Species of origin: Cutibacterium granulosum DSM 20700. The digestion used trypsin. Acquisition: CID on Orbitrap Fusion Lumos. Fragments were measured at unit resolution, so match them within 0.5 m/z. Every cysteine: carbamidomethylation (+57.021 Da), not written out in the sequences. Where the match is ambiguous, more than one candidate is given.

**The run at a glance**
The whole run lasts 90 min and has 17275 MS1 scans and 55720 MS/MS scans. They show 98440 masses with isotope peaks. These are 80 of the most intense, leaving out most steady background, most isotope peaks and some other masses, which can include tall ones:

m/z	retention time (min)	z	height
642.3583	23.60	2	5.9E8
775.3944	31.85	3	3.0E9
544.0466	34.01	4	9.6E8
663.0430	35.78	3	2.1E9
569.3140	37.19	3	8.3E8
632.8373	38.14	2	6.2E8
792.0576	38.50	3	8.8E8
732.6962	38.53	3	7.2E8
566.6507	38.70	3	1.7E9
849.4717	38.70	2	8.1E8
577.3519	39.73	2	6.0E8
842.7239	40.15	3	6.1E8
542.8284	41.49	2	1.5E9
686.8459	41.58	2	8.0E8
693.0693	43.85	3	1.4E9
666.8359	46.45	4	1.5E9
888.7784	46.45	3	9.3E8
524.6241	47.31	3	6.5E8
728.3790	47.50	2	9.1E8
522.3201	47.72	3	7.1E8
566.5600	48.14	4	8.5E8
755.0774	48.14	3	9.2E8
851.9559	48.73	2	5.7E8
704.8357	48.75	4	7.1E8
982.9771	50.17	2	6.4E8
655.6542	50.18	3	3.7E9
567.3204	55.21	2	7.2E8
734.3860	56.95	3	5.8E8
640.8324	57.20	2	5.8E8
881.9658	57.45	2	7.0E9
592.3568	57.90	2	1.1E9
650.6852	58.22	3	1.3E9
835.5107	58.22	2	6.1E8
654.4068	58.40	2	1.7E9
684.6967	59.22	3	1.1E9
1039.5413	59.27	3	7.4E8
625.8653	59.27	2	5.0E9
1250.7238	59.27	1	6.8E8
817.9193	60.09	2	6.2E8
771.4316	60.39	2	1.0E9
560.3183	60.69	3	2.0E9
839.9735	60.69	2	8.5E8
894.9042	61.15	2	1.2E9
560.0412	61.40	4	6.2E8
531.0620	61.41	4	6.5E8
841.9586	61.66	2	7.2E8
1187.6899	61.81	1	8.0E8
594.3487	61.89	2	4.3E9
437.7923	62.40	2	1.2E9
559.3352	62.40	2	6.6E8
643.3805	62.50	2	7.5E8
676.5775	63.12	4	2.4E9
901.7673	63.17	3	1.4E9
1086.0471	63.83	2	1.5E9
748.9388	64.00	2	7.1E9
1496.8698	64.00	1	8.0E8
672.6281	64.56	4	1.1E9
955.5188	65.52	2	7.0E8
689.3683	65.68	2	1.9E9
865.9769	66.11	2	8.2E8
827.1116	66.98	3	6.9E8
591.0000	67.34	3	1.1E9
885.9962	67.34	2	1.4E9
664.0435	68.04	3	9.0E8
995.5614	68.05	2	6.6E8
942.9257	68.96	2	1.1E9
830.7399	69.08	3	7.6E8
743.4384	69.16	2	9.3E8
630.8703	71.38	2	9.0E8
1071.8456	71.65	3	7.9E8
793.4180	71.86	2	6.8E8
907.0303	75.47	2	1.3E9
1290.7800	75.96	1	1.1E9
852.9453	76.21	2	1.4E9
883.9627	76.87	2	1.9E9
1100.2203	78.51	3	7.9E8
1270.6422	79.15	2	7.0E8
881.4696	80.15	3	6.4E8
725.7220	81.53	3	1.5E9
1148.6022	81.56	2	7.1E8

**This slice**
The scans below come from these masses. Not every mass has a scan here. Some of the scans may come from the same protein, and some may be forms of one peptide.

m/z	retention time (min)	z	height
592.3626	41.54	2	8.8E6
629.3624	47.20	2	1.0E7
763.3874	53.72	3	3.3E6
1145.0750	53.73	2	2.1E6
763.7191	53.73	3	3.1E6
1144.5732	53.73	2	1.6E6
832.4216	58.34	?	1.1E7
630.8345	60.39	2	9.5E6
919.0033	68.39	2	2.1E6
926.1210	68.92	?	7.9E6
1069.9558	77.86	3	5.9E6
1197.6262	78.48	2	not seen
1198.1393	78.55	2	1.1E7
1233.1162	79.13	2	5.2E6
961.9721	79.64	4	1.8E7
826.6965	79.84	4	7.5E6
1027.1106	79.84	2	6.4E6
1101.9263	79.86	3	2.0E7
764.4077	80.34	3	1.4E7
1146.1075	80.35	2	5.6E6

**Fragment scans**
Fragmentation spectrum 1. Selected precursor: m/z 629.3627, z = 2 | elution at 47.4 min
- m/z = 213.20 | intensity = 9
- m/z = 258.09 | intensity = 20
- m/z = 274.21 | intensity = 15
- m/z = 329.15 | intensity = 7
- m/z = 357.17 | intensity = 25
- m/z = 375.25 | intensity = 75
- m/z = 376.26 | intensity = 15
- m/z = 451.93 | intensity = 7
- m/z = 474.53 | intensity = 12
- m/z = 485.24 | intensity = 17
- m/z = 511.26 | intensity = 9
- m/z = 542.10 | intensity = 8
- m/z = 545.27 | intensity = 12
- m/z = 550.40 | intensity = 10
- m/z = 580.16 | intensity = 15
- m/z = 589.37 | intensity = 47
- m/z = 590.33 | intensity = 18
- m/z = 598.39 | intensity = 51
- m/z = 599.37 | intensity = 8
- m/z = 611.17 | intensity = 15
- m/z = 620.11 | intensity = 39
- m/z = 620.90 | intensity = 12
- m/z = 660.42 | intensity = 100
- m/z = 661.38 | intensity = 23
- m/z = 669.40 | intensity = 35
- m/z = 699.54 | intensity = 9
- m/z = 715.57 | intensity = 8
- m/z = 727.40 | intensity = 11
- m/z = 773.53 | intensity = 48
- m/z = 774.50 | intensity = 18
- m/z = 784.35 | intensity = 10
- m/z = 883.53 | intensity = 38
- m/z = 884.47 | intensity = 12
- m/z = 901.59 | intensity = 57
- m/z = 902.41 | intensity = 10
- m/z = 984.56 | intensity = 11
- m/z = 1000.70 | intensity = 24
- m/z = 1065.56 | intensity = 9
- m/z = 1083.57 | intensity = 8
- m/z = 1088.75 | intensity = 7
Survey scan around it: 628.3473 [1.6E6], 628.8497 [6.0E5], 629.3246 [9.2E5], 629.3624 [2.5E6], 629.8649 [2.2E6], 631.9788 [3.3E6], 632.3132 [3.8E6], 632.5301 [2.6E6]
Best match: SAVVQLADVTVR
Certainty: confident, 99%
From: ABC transporter, ATP-binding protein (H641_00332, U1F3G7)
Assignments:
mz,ion
274.21,y2
375.25,y3
589.37,y5
660.42,y6
773.53,y7
901.59,y8
1000.70,y9
550.40,y10++
258.09,b3
357.17,b4
485.24,b5
598.39,b6
669.40,b7
784.35,b8
883.53,b9
984.56,b10
1083.57,b11
1065.56,b11-H2O
329.15,a4
620.11,prec-H2O++
376.26,y3 isotope
590.33,y5 isotope
599.37,b6 isotope
661.38,y6 isotope
774.50,y7 isotope
902.41,y8 isotope

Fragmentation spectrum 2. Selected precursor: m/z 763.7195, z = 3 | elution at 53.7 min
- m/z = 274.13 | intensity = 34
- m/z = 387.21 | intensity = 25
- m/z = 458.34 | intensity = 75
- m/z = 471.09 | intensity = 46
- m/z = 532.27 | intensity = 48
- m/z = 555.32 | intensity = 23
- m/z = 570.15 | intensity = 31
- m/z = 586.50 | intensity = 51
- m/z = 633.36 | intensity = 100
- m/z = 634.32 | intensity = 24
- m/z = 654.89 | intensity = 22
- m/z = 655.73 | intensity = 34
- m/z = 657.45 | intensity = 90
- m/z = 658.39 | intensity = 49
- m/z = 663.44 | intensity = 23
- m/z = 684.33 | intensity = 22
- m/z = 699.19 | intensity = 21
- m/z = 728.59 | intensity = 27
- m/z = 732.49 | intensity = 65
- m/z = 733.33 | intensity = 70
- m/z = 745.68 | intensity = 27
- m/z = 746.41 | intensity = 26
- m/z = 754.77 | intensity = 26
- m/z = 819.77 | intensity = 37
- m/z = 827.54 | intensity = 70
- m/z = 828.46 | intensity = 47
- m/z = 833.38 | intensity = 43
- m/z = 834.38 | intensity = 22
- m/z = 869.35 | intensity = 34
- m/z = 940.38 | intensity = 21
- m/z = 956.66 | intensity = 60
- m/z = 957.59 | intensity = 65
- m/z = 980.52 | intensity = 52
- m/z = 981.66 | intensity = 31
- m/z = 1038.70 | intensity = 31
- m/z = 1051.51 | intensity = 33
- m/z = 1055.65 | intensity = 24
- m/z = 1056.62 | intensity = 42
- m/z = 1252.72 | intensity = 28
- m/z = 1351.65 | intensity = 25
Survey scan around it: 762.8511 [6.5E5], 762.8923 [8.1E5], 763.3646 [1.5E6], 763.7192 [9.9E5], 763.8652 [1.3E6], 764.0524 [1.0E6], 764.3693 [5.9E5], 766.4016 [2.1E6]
Best match: AMVQHVSEQVQAFTVTDELR picked at isotope +1
Certainty: fairly confident, 90%
From: Uncharacterized protein (L860_03610, A0A9X5LUP9)
Assignments:
mz,ion
532.27,y4
633.36,y5
732.49,y6
833.38,y7
980.52,y8
1051.51,y9
663.44,y17+++
555.32,b10++
654.89,b12++
728.59,b13++
274.13,a3
634.32,y5 isotope
834.38,y7 isotope
981.66,y8 isotope

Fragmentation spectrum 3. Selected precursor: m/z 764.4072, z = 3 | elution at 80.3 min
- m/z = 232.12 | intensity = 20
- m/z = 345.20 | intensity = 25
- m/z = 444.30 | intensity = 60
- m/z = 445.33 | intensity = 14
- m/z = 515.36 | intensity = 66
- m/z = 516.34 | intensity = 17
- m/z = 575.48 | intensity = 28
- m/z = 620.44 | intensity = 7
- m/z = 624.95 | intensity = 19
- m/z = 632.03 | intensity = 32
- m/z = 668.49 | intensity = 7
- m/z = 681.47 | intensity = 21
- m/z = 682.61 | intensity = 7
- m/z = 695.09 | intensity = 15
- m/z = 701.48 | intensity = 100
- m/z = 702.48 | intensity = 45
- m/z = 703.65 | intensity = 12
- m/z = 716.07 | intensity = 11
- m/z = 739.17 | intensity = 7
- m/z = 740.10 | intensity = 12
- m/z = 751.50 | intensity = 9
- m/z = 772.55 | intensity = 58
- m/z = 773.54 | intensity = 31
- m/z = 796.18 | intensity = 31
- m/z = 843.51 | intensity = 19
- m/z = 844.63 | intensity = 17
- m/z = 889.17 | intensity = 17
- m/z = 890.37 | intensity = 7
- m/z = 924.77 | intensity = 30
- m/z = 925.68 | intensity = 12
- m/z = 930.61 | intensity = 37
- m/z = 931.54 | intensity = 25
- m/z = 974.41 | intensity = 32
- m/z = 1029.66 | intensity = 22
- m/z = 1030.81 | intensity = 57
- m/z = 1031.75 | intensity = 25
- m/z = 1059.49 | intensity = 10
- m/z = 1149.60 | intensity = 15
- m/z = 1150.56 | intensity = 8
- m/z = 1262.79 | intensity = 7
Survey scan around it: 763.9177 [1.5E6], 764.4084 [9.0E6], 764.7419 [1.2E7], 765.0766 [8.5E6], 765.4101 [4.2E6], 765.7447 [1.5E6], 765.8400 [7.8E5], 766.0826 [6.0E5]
Best match: IPDEETVHDLIVSAAWAVLGR
Certainty: confident, 99%
From: ABC transporter, ATP-binding protein (H641_00332, U1F3G7)
Assignments:
mz,ion
232.12,y2
345.20,y3
444.30,y4
515.36,y5
701.48,y6
772.55,y7
843.51,y8
930.61,y9
1029.66,y10
1149.60,b10
575.48,b10++
1262.79,b11
632.03,b11++
681.47,b12++
796.18,b15++
889.17,b16++
924.77,b17++
974.41,b18++
1030.81,b19++
1059.49,b20++
716.07,b13-H2O++
751.50,b14-H2O++
445.33,y4 isotope
516.34,y5 isotope
702.48,y6 isotope
773.54,y7 isotope
931.54,y9 isotope
1150.56,b10 isotope

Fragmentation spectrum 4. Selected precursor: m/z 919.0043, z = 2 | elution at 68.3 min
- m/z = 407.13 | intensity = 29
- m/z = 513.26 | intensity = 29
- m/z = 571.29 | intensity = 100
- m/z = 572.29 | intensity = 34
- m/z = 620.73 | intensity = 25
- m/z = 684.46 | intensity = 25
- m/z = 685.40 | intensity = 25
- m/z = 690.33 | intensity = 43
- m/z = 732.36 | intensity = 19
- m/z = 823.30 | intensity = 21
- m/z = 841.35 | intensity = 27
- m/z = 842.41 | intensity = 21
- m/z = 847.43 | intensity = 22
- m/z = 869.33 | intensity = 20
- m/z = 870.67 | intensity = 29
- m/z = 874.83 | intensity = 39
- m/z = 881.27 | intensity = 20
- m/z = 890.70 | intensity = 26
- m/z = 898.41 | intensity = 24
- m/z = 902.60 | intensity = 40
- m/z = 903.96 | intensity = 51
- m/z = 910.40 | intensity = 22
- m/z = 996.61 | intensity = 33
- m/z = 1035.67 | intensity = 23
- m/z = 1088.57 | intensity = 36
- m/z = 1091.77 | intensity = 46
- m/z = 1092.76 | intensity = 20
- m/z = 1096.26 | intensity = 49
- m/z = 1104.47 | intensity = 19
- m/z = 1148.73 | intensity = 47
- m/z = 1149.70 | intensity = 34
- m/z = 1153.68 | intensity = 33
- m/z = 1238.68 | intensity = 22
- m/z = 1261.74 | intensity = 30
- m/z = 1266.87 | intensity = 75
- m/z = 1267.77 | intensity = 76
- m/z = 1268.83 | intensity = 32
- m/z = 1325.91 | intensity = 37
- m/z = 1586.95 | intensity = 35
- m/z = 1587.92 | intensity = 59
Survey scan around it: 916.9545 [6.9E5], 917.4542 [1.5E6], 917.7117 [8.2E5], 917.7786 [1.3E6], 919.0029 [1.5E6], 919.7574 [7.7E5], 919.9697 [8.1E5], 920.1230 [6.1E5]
Best match: HIFN[Deamidated]SAAVAQLIPEGLR
Certainty: tentative, 40%
From: Ribosomal RNA small subunit methyltransferase G (gidB, U1GH10), if the peptide is right
Assignments:
mz,ion
571.29,y5
684.46,y6
996.61,y9
1586.95,y15
513.26,b4
841.35,b8
1153.68,b11
1266.87,b12
1238.68,a12
572.29,y5 isotope
1267.77,b12 isotope

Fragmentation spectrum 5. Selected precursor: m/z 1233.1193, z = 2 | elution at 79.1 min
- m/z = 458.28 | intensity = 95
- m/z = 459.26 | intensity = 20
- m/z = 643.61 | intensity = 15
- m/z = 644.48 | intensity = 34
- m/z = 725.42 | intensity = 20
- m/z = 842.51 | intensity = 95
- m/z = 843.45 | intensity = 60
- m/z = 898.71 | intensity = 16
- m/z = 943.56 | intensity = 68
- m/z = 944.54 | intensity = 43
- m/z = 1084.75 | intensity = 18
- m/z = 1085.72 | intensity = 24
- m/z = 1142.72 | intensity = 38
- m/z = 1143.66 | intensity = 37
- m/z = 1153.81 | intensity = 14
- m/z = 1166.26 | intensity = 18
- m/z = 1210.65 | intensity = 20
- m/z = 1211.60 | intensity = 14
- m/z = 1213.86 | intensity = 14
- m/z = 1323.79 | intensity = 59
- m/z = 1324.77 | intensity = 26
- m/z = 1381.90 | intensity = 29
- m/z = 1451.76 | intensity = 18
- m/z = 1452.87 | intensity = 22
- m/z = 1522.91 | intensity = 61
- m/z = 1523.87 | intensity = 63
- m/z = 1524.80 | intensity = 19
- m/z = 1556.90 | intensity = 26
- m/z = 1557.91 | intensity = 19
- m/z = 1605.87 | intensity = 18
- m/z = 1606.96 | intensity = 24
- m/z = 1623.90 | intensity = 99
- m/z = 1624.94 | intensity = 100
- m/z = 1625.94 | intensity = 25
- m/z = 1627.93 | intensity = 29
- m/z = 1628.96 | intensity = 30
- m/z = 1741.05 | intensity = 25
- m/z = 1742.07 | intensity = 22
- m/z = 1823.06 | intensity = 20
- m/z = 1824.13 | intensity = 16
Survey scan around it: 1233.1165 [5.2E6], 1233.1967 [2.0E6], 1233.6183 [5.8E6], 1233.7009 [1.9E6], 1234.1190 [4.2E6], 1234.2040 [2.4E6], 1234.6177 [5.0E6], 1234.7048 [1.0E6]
Best match: DDTM[Oxidation]PFSVDGEIVTVTTGRPRR
Certainty: doubtful, 30%
From: DUF2550 family protein (L860_03935, A0A9X5LU30), if the peptide is right
Assignments:
mz,ion
1142.72,y10
1556.90,y14
1210.65,b11
1323.79,b12
1523.87,b14
725.42,y6-NH3
1211.60,b11 isotope
1324.77,b12 isotope
1524.80,b14 isotope
1557.91,y14 isotope

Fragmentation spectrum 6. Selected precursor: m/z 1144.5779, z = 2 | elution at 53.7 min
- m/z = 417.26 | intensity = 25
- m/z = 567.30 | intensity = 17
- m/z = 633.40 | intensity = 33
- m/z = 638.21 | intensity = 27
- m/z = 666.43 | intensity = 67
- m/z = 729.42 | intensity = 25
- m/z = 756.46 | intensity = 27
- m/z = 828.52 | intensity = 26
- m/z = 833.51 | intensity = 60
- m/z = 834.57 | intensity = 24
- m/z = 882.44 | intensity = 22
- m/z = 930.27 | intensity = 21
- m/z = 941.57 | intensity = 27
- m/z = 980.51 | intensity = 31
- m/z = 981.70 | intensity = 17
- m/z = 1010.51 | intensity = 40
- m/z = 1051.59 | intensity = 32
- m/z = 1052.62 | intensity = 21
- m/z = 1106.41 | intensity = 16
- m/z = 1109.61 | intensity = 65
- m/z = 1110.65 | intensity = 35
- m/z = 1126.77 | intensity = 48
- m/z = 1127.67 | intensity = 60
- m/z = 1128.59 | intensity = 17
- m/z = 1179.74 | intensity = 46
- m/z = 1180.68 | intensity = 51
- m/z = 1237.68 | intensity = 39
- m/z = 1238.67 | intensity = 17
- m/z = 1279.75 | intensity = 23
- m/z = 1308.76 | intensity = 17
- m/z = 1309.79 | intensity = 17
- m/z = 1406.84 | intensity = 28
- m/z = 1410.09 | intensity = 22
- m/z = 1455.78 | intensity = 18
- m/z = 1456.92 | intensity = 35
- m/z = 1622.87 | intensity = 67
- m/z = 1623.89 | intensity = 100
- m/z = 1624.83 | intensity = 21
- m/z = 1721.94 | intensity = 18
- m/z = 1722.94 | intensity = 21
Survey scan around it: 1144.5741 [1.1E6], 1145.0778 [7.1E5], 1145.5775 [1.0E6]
Best match: AMVQHVSEQVQAFTVTDELR
Certainty: confident, 99%
From: Uncharacterized protein (L860_03610, A0A9X5LUP9)
Assignments:
mz,ion
417.26,y3
633.40,y5
833.51,y7
980.51,y8
1051.59,y9
1179.74,y10
1406.84,y12
1622.87,y14
1721.94,y15
930.27,y16++
567.30,b5
666.43,b6
882.44,b8
1010.51,b9
1109.61,b10
1237.68,b11
1308.76,b12
1455.78,b13
828.52,b15++
834.57,y7 isotope
981.70,y8 isotope
1052.62,y9 isotope
1110.65,b10 isotope
1238.67,b11 isotope
1722.94,y15 isotope

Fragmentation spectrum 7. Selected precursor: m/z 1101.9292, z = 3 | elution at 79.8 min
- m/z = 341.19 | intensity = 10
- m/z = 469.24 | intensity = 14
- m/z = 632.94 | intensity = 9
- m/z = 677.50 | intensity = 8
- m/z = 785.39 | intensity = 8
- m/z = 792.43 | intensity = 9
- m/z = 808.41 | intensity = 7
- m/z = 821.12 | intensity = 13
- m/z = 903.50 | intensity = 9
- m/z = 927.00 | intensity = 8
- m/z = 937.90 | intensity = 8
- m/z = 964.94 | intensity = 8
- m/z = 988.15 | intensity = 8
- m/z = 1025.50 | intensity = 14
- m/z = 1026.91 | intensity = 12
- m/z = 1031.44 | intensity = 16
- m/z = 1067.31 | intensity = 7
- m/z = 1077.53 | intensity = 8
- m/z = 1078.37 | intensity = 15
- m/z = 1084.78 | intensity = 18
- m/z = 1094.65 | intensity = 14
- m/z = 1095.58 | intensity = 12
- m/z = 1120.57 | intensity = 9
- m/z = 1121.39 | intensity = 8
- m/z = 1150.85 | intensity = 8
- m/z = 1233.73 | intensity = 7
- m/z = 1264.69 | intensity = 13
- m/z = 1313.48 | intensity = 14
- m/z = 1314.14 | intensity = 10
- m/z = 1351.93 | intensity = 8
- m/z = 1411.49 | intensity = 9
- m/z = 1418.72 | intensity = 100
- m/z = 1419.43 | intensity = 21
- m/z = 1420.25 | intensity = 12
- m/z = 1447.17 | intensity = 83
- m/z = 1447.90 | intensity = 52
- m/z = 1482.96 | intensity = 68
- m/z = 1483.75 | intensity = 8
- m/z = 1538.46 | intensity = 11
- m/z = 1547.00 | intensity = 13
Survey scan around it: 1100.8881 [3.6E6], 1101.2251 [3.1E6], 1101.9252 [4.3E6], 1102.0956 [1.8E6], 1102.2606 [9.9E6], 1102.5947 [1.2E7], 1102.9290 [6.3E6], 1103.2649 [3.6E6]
Best match: IVQAGPIEQTLTAEVLGTAFGLPLVVSHDDGR
Certainty: fairly confident, 90%
From: ABC transporter, ATP-binding protein (H641_00332, U1F3G7)
Assignments:
mz,ion
785.39,y7
1094.65,y10
1264.69,y12
632.94,y12++
1411.49,y13
792.43,y15++
821.12,y16++
927.00,y18++
1026.91,y20++
1313.48,y25++
1418.72,y27++
1447.17,y28++
964.94,y28+++
1031.44,y30+++
341.19,b3
469.24,b5
808.41,b8
1150.85,b11
1233.73,b12-H2O
937.90,b19-H2O++
1095.58,y10 isotope

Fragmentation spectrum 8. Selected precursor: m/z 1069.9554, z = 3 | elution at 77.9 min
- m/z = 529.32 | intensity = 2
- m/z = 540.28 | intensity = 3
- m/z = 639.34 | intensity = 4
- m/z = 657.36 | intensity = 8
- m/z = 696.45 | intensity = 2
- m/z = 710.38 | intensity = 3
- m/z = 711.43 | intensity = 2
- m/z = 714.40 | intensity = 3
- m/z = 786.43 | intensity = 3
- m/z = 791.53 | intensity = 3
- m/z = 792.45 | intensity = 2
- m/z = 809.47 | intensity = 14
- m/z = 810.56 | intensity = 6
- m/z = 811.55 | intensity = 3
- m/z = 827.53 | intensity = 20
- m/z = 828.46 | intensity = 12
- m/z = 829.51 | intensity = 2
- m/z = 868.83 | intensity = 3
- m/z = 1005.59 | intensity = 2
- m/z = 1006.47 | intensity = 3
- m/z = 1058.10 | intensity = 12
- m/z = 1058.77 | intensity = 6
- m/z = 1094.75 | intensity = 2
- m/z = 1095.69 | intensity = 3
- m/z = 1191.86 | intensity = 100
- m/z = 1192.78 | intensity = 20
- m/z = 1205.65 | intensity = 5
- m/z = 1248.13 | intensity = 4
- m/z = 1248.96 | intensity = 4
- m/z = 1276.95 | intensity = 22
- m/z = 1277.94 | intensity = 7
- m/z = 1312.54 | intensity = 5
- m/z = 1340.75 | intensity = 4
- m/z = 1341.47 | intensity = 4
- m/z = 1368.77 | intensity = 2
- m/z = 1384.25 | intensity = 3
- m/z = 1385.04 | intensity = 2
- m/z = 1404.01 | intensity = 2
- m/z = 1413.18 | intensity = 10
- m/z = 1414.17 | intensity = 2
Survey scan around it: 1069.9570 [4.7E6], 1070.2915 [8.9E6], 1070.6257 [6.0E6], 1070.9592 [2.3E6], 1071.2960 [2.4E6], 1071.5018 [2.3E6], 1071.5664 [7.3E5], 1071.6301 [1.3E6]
Best match: VADVGSGAGLPGIPVALLRPDVQITLIEPLAR
Certainty: fairly confident, 90%
From: Ribosomal RNA small subunit methyltransferase G (gidB, U1GH10)
Assignments:
mz,ion
1058.10,y19++
1248.13,y23++
529.32,b6
657.36,b8
714.40,b9
827.53,b10
1094.75,b13
639.34,b8-H2O
696.45,b9-H2O
809.47,b10-H2O
810.56,b10-H2O isotope
828.46,b10 isotope

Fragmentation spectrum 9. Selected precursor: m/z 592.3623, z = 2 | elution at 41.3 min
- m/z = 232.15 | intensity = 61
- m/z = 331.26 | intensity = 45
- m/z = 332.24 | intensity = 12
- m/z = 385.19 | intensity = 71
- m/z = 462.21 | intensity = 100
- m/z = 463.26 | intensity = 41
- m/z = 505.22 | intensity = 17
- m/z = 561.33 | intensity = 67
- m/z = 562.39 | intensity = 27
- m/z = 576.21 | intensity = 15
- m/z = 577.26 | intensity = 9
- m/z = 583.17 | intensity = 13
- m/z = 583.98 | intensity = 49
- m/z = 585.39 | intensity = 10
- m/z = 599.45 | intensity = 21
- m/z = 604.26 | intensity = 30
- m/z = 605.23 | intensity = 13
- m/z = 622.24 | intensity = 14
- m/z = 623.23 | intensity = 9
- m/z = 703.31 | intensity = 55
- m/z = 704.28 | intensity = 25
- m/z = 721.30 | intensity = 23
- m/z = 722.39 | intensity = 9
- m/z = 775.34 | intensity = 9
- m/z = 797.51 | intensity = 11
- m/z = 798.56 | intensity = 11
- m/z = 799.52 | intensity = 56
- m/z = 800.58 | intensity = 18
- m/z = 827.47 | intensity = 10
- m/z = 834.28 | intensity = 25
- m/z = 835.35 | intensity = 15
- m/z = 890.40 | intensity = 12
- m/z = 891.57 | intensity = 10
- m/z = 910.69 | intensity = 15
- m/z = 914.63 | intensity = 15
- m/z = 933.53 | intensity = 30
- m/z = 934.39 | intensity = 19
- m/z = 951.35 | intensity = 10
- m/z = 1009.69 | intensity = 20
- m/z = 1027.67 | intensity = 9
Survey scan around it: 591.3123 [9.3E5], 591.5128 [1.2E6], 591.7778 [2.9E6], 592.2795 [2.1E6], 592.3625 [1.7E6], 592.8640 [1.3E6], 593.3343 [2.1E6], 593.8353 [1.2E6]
Best match: RLDAEVLIVR
Certainty: confident, 99%
From: Ribosomal RNA small subunit methyltransferase G (gidB, U1GH10)
Assignments:
mz,ion
599.45,y5
799.52,y7
914.63,y8
1027.67,y9
385.19,b3
585.39,b5
797.51,b7
910.69,b8
1009.69,b9
800.58,y7 isotope

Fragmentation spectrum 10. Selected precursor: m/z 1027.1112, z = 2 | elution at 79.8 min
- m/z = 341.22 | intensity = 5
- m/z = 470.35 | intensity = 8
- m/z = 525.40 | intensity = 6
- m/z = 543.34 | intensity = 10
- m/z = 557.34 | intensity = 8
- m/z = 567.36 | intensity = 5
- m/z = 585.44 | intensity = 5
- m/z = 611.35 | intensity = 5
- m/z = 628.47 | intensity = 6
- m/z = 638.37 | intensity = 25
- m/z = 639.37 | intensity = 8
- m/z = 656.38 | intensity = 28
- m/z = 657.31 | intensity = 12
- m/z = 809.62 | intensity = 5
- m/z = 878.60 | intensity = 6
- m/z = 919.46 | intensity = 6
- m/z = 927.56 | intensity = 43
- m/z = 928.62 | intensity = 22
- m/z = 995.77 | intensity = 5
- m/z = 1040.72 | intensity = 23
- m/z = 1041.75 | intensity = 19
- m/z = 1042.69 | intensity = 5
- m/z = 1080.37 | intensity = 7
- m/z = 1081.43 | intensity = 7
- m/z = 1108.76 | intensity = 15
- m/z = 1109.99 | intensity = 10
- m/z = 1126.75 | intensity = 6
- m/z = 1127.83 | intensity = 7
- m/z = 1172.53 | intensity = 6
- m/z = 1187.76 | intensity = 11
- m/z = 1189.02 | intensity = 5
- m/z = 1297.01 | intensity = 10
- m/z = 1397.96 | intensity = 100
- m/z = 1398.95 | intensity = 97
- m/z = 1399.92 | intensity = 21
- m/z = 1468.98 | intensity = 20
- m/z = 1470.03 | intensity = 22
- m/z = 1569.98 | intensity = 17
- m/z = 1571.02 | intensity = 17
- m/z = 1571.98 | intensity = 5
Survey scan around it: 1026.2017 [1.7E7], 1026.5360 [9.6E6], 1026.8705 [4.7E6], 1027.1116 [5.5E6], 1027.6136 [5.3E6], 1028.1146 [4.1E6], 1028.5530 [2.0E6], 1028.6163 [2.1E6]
Best match: LLAWTAPLFLPSGELLALK
Certainty: fairly confident, 90%
From: Ribosomal RNA small subunit methyltransferase G (gidB, U1GH10)
Assignments:
mz,ion
927.56,y9
1040.72,y10
1187.76,y11
1397.96,y13
1468.98,y14
1569.98,y15
878.60,y16++
585.44,b5
656.38,b6
1126.75,b10
567.36,b5-H2O
638.37,b6-H2O
995.77,b9-H2O
1108.76,b10-H2O
628.47,a6
557.34,y5 or a5
639.37,b6-H2O isotope
657.31,b6 isotope
928.62,y9 isotope
1041.75,y10 isotope
1398.95,y13 isotope
1470.03,y14 isotope
1571.02,y15 isotope

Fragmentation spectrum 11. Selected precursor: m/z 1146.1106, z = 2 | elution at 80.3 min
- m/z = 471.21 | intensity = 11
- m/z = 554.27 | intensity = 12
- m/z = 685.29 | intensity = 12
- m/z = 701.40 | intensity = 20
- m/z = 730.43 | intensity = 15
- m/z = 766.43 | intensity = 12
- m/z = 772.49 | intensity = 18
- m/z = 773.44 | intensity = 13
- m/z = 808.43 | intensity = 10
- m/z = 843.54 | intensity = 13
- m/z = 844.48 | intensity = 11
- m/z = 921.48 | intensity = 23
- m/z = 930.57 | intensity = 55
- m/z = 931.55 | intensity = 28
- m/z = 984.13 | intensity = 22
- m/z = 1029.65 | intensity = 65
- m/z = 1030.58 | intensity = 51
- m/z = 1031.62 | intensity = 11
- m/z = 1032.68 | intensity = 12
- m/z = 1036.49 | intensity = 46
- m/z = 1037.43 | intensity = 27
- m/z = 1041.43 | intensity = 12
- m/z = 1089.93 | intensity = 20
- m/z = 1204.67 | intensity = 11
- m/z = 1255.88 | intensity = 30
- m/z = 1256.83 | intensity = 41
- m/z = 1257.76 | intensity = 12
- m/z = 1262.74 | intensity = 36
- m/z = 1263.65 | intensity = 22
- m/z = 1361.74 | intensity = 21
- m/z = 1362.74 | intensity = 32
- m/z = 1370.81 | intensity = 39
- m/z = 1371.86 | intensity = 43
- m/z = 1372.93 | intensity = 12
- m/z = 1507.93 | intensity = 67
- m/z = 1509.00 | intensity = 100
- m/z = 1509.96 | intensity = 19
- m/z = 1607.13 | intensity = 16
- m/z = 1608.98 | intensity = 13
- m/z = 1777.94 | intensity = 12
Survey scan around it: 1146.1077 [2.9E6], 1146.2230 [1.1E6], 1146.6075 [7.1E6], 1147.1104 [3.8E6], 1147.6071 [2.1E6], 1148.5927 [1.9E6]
The same neutral mass as scan 3, at another charge and at about the same time. The peaks in common include that scan's b11, y6, y7, y8, y9 and y10.
Best match: IPDEETVHDLIVSAAWAVLGR
Certainty: confident, 99%
From: ABC transporter, ATP-binding protein (H641_00332, U1F3G7)
Assignments:
mz,ion
701.40,y6
772.49,y7
843.54,y8
930.57,y9
1029.65,y10
1255.88,y12
1370.81,y13
1507.93,y14
1607.13,y15
1041.43,y19++
1089.93,y20++
685.29,b6
921.48,b8
1036.49,b9
1262.74,b11
1361.74,b12
766.43,b7-H2O
931.55,y9 isotope
1030.58,y10 isotope
1037.43,b9 isotope
1263.65,b11 isotope

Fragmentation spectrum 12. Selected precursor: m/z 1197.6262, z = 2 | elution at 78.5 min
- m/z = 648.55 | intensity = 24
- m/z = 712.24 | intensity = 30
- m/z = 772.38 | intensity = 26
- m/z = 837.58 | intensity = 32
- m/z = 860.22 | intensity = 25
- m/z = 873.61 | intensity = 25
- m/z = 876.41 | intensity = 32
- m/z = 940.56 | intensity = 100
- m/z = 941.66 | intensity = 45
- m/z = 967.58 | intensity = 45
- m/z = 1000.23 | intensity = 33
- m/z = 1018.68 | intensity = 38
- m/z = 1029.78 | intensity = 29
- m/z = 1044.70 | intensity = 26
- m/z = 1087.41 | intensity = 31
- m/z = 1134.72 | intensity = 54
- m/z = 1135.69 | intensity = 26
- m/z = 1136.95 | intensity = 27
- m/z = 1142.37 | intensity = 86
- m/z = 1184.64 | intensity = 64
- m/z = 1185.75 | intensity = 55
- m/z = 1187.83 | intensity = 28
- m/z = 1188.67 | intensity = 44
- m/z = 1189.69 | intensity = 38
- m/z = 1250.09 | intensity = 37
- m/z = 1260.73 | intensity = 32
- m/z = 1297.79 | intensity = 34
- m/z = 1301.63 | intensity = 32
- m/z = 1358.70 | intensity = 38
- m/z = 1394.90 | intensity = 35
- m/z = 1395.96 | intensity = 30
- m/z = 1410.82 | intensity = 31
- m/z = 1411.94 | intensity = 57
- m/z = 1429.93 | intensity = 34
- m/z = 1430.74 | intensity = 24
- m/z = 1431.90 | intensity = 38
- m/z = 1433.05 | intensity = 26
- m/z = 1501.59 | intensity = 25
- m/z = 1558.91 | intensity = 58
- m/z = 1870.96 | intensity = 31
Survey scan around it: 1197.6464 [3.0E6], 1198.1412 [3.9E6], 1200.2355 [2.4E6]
Best match: ALMTDPELLLLDEPAAGLDLAGR
Certainty: tentative, 60%
From: ABC transporter, ATP-binding protein (H641_00332, U1F3G7), if the peptide is right
Assignments:
mz,ion
772.38,y8
940.56,y10
1184.64,y12
1297.79,y13
1410.82,y14
1188.67,prec-H2O++
941.66,y10 isotope
1185.75,y12 isotope

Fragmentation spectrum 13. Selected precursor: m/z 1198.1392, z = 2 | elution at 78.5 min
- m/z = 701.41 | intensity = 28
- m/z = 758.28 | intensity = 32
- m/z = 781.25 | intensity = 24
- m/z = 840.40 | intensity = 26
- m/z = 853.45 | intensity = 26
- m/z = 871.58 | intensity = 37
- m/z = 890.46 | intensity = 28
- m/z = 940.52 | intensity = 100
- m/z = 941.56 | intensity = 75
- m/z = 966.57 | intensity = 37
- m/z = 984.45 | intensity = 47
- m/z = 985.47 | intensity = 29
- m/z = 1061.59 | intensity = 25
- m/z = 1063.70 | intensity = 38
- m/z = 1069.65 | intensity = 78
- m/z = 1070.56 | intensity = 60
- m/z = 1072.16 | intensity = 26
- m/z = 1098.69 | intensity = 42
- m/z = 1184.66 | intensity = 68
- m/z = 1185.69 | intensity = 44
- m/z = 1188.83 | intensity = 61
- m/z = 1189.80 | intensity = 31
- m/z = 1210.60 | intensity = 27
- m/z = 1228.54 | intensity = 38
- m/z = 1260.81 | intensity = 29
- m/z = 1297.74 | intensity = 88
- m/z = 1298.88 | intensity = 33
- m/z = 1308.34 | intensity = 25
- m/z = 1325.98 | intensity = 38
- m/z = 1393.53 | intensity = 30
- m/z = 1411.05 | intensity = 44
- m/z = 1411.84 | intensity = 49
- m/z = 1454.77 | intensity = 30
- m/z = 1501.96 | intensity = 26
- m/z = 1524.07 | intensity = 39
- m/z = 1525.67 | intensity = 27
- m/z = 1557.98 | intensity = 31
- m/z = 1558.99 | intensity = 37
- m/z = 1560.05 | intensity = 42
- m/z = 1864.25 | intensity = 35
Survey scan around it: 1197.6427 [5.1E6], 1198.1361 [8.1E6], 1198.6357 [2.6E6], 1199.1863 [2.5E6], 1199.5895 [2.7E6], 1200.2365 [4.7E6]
Best match: ALMTDPELLLLDEPAAGLDLAGR picked at isotope +1
Certainty: fairly confident, 90%
From: ABC transporter, ATP-binding protein (H641_00332, U1F3G7)
Assignments:
mz,ion
701.41,y7
940.52,y10
1069.65,y11
1184.66,y12
1297.74,y13
1411.05,y14
1524.07,y15
758.28,b7
871.58,b8
984.45,b9
1210.60,b11
1325.98,b12
1454.77,b13
1864.25,b18
853.45,b8-H2O
966.57,b9-H2O
1188.83,prec-H2O++
941.56,y10 isotope
985.47,b9 isotope
1070.56,y11 isotope
1185.69,y12 isotope
1298.88,y13 isotope

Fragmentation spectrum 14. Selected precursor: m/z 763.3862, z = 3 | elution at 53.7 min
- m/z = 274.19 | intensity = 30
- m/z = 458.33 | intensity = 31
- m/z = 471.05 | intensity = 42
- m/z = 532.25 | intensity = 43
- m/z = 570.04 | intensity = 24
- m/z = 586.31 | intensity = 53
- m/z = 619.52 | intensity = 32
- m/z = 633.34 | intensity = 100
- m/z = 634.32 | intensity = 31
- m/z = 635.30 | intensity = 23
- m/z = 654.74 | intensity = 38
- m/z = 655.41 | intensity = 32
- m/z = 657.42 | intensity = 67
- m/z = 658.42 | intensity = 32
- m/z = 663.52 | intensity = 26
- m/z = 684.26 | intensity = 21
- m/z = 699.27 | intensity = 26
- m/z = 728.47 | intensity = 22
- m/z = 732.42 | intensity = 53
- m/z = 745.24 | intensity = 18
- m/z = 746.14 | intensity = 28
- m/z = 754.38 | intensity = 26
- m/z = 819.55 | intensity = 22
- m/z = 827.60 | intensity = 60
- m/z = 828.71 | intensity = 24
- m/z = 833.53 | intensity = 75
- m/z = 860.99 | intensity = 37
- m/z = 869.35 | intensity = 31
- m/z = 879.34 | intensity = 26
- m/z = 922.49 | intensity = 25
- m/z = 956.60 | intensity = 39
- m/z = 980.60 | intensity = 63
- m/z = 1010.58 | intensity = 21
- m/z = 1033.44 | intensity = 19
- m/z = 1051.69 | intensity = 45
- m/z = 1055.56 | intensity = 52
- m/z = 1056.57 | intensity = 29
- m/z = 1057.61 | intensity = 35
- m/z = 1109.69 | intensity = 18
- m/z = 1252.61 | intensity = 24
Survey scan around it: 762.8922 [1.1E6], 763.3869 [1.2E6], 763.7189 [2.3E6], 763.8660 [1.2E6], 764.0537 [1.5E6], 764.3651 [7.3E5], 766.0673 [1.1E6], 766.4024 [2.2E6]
Same neutral mass as scan 6, in a different charge state and at about the same time. The peaks in common include that scan's b9, y5, y7, y8 and y9.
Best match: AMVQHVSEQVQAFTVTDELR
Certainty: confident, 99%
From: Uncharacterized protein (L860_03610, A0A9X5LUP9)
Assignments:
mz,ion
532.25,y4
633.34,y5
732.42,y6
833.53,y7
980.60,y8
1051.69,y9
1010.58,b9
619.52,b11++
654.74,b12++
728.47,b13++
879.34,b16++
1057.61,b19++
819.55,b15-H2O++
274.19,a3
634.32,y5 isotope

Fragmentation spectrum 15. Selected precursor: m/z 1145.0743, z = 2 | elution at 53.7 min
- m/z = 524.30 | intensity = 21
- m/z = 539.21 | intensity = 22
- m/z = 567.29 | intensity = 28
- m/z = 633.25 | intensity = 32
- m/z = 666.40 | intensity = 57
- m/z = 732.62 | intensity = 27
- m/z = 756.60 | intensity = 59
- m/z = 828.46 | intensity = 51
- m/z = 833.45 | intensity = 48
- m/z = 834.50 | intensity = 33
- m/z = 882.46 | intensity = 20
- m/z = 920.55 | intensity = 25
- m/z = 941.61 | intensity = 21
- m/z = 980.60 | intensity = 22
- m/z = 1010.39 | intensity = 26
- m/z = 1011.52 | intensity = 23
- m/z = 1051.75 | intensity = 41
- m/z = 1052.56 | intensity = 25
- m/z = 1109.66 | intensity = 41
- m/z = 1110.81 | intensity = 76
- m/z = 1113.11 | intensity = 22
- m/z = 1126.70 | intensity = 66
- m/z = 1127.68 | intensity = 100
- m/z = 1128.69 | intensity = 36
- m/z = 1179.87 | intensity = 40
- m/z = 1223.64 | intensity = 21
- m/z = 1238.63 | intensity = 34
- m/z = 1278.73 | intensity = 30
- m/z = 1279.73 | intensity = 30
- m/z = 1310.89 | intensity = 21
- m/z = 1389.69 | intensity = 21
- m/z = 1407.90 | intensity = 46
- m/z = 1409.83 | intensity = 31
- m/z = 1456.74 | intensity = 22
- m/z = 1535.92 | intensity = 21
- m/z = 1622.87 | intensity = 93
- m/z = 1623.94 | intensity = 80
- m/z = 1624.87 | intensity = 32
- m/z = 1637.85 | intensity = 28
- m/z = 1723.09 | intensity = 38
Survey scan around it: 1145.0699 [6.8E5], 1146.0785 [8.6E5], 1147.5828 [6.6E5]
Best match: AMVQHVSEQVQAFTVTDELR picked at isotope +1
Certainty: tentative, 55%
Next best: AMVQHVSEQ[Deamidated]VQAFTVTDELR - tentative, 40%
From: Uncharacterized protein (L860_03610, A0A9X5LUP9)
Assignments for the first candidate:
mz,ion
633.25,y5
732.62,y6
833.45,y7
980.60,y8
1051.75,y9
1179.87,y10
1278.73,y11
1535.92,y13
1622.87,y14
567.29,b5
666.40,b6
882.46,b8
1010.39,b9
1109.66,b10
828.46,b15++
1389.69,y12-NH3
1637.85,b15-H2O
539.21,a5
834.50,y7 isotope
1052.56,y9 isotope
1623.94,y14 isotope

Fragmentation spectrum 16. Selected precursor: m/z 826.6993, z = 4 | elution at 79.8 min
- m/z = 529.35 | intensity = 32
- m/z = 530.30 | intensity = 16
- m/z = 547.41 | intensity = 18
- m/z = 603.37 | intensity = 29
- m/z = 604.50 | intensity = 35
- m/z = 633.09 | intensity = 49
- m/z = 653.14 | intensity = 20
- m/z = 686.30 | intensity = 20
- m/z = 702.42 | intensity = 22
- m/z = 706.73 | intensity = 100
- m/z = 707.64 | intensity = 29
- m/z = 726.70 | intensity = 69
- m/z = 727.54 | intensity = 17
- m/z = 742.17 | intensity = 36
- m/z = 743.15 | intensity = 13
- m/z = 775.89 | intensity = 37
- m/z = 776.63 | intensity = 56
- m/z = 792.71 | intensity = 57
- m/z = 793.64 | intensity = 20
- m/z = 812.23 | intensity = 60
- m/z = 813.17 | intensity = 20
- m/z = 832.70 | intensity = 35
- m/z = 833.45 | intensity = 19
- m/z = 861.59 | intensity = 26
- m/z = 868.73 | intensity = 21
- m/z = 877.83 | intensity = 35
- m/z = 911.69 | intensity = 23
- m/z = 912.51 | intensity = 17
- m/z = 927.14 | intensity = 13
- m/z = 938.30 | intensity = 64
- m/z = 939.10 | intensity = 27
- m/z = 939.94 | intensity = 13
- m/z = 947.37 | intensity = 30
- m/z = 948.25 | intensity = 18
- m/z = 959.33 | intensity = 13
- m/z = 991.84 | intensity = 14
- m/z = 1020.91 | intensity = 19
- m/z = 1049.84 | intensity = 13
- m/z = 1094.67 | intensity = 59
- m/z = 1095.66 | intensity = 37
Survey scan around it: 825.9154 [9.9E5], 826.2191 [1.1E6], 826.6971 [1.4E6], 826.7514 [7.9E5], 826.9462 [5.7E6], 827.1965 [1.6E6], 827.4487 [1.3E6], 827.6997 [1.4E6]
The same neutral mass as scan 7, in a different charge state and at about the same time. Shared peaks include scan 7's y10, y12++ and y18++.
Best match: IVQAGPIEQTLTAEVLGTAFGLPLVVSHDDGR
Certainty: fairly confident, 90%
From: ABC transporter, ATP-binding protein (H641_00332, U1F3G7)
Assignments:
mz,ion
686.30,y6
1094.67,y10
604.50,y11++
633.09,y12++
742.17,y14++
877.83,y17++
927.14,y18++
991.84,y19++
832.70,b16++
911.69,b18++
947.37,b19++
1020.91,b20++
938.30,b19-H2O++
1095.66,y10 isotope

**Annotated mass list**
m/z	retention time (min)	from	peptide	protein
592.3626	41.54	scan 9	RLDAEVLIVR	gidB
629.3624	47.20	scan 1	SAVVQLADVTVR	ABC transporter, ATP-binding protein (U1F3G7)
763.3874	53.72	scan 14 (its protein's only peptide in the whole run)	AMVQHVSEQVQAFTVTDELR	Uncharacterized protein (A0A9X5LUP9) (rests on one peptide)
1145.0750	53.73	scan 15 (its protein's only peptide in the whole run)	AMVQHVSEQVQAFTVTDELR picked at isotope +1 (uncertain)	Uncharacterized protein (A0A9X5LUP9) (rests on one peptide)
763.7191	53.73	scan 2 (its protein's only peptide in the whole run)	AMVQHVSEQVQAFTVTDELR picked at isotope +1	Uncharacterized protein (A0A9X5LUP9) (rests on one peptide)
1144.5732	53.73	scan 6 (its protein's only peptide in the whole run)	AMVQHVSEQVQAFTVTDELR	Uncharacterized protein (A0A9X5LUP9) (rests on one peptide)
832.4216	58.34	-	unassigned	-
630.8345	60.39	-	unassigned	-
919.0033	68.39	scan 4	HIFN[Deamidated]SAAVAQLIPEGLR (only a guess)	gidB, if the peptide is right
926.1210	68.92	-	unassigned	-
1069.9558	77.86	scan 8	VADVGSGAGLPGIPVALLRPDVQITLIEPLAR	gidB
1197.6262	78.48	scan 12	ALMTDPELLLLDEPAAGLDLAGR (uncertain)	ABC transporter, ATP-binding protein (U1F3G7), if the peptide is right
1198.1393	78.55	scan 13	ALMTDPELLLLDEPAAGLDLAGR picked at isotope +1	ABC transporter, ATP-binding protein (U1F3G7)
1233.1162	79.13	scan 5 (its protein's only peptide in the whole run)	DDTM[Oxidation]PFSVDGEIVTVTTGRPRR (only a guess)	DUF2550 family protein (A0A9X5LU30), if the peptide is right (rests on one peptide)
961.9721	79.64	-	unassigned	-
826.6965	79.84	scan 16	IVQAGPIEQTLTAEVLGTAFGLPLVVSHDDGR	ABC transporter, ATP-binding protein (U1F3G7)
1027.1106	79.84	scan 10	LLAWTAPLFLPSGELLALK	gidB
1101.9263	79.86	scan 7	IVQAGPIEQTLTAEVLGTAFGLPLVVSHDDGR	ABC transporter, ATP-binding protein (U1F3G7)
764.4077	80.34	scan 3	IPDEETVHDLIVSAAWAVLGR	ABC transporter, ATP-binding protein (U1F3G7)
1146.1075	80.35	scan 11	IPDEETVHDLIVSAAWAVLGR	ABC transporter, ATP-binding protein (U1F3G7)

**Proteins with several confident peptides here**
- Scans 1, 3, 7, 11, 13 and 16: 4 peptides of ABC transporter, ATP-binding protein (H641_00332, U1F3G7). These scans cover residues 2-13, 91-111, 157-179 and 223-254 of its 261 residues. Scan 12 may belong here too.
- Scans 8, 9 and 10: 3 peptides of Ribosomal RNA small subunit methyltransferase G (gidB, U1GH10). These scans cover residues 111-142, 188-206 and 225-234 of its 250 residues. Scan 4 may belong here too.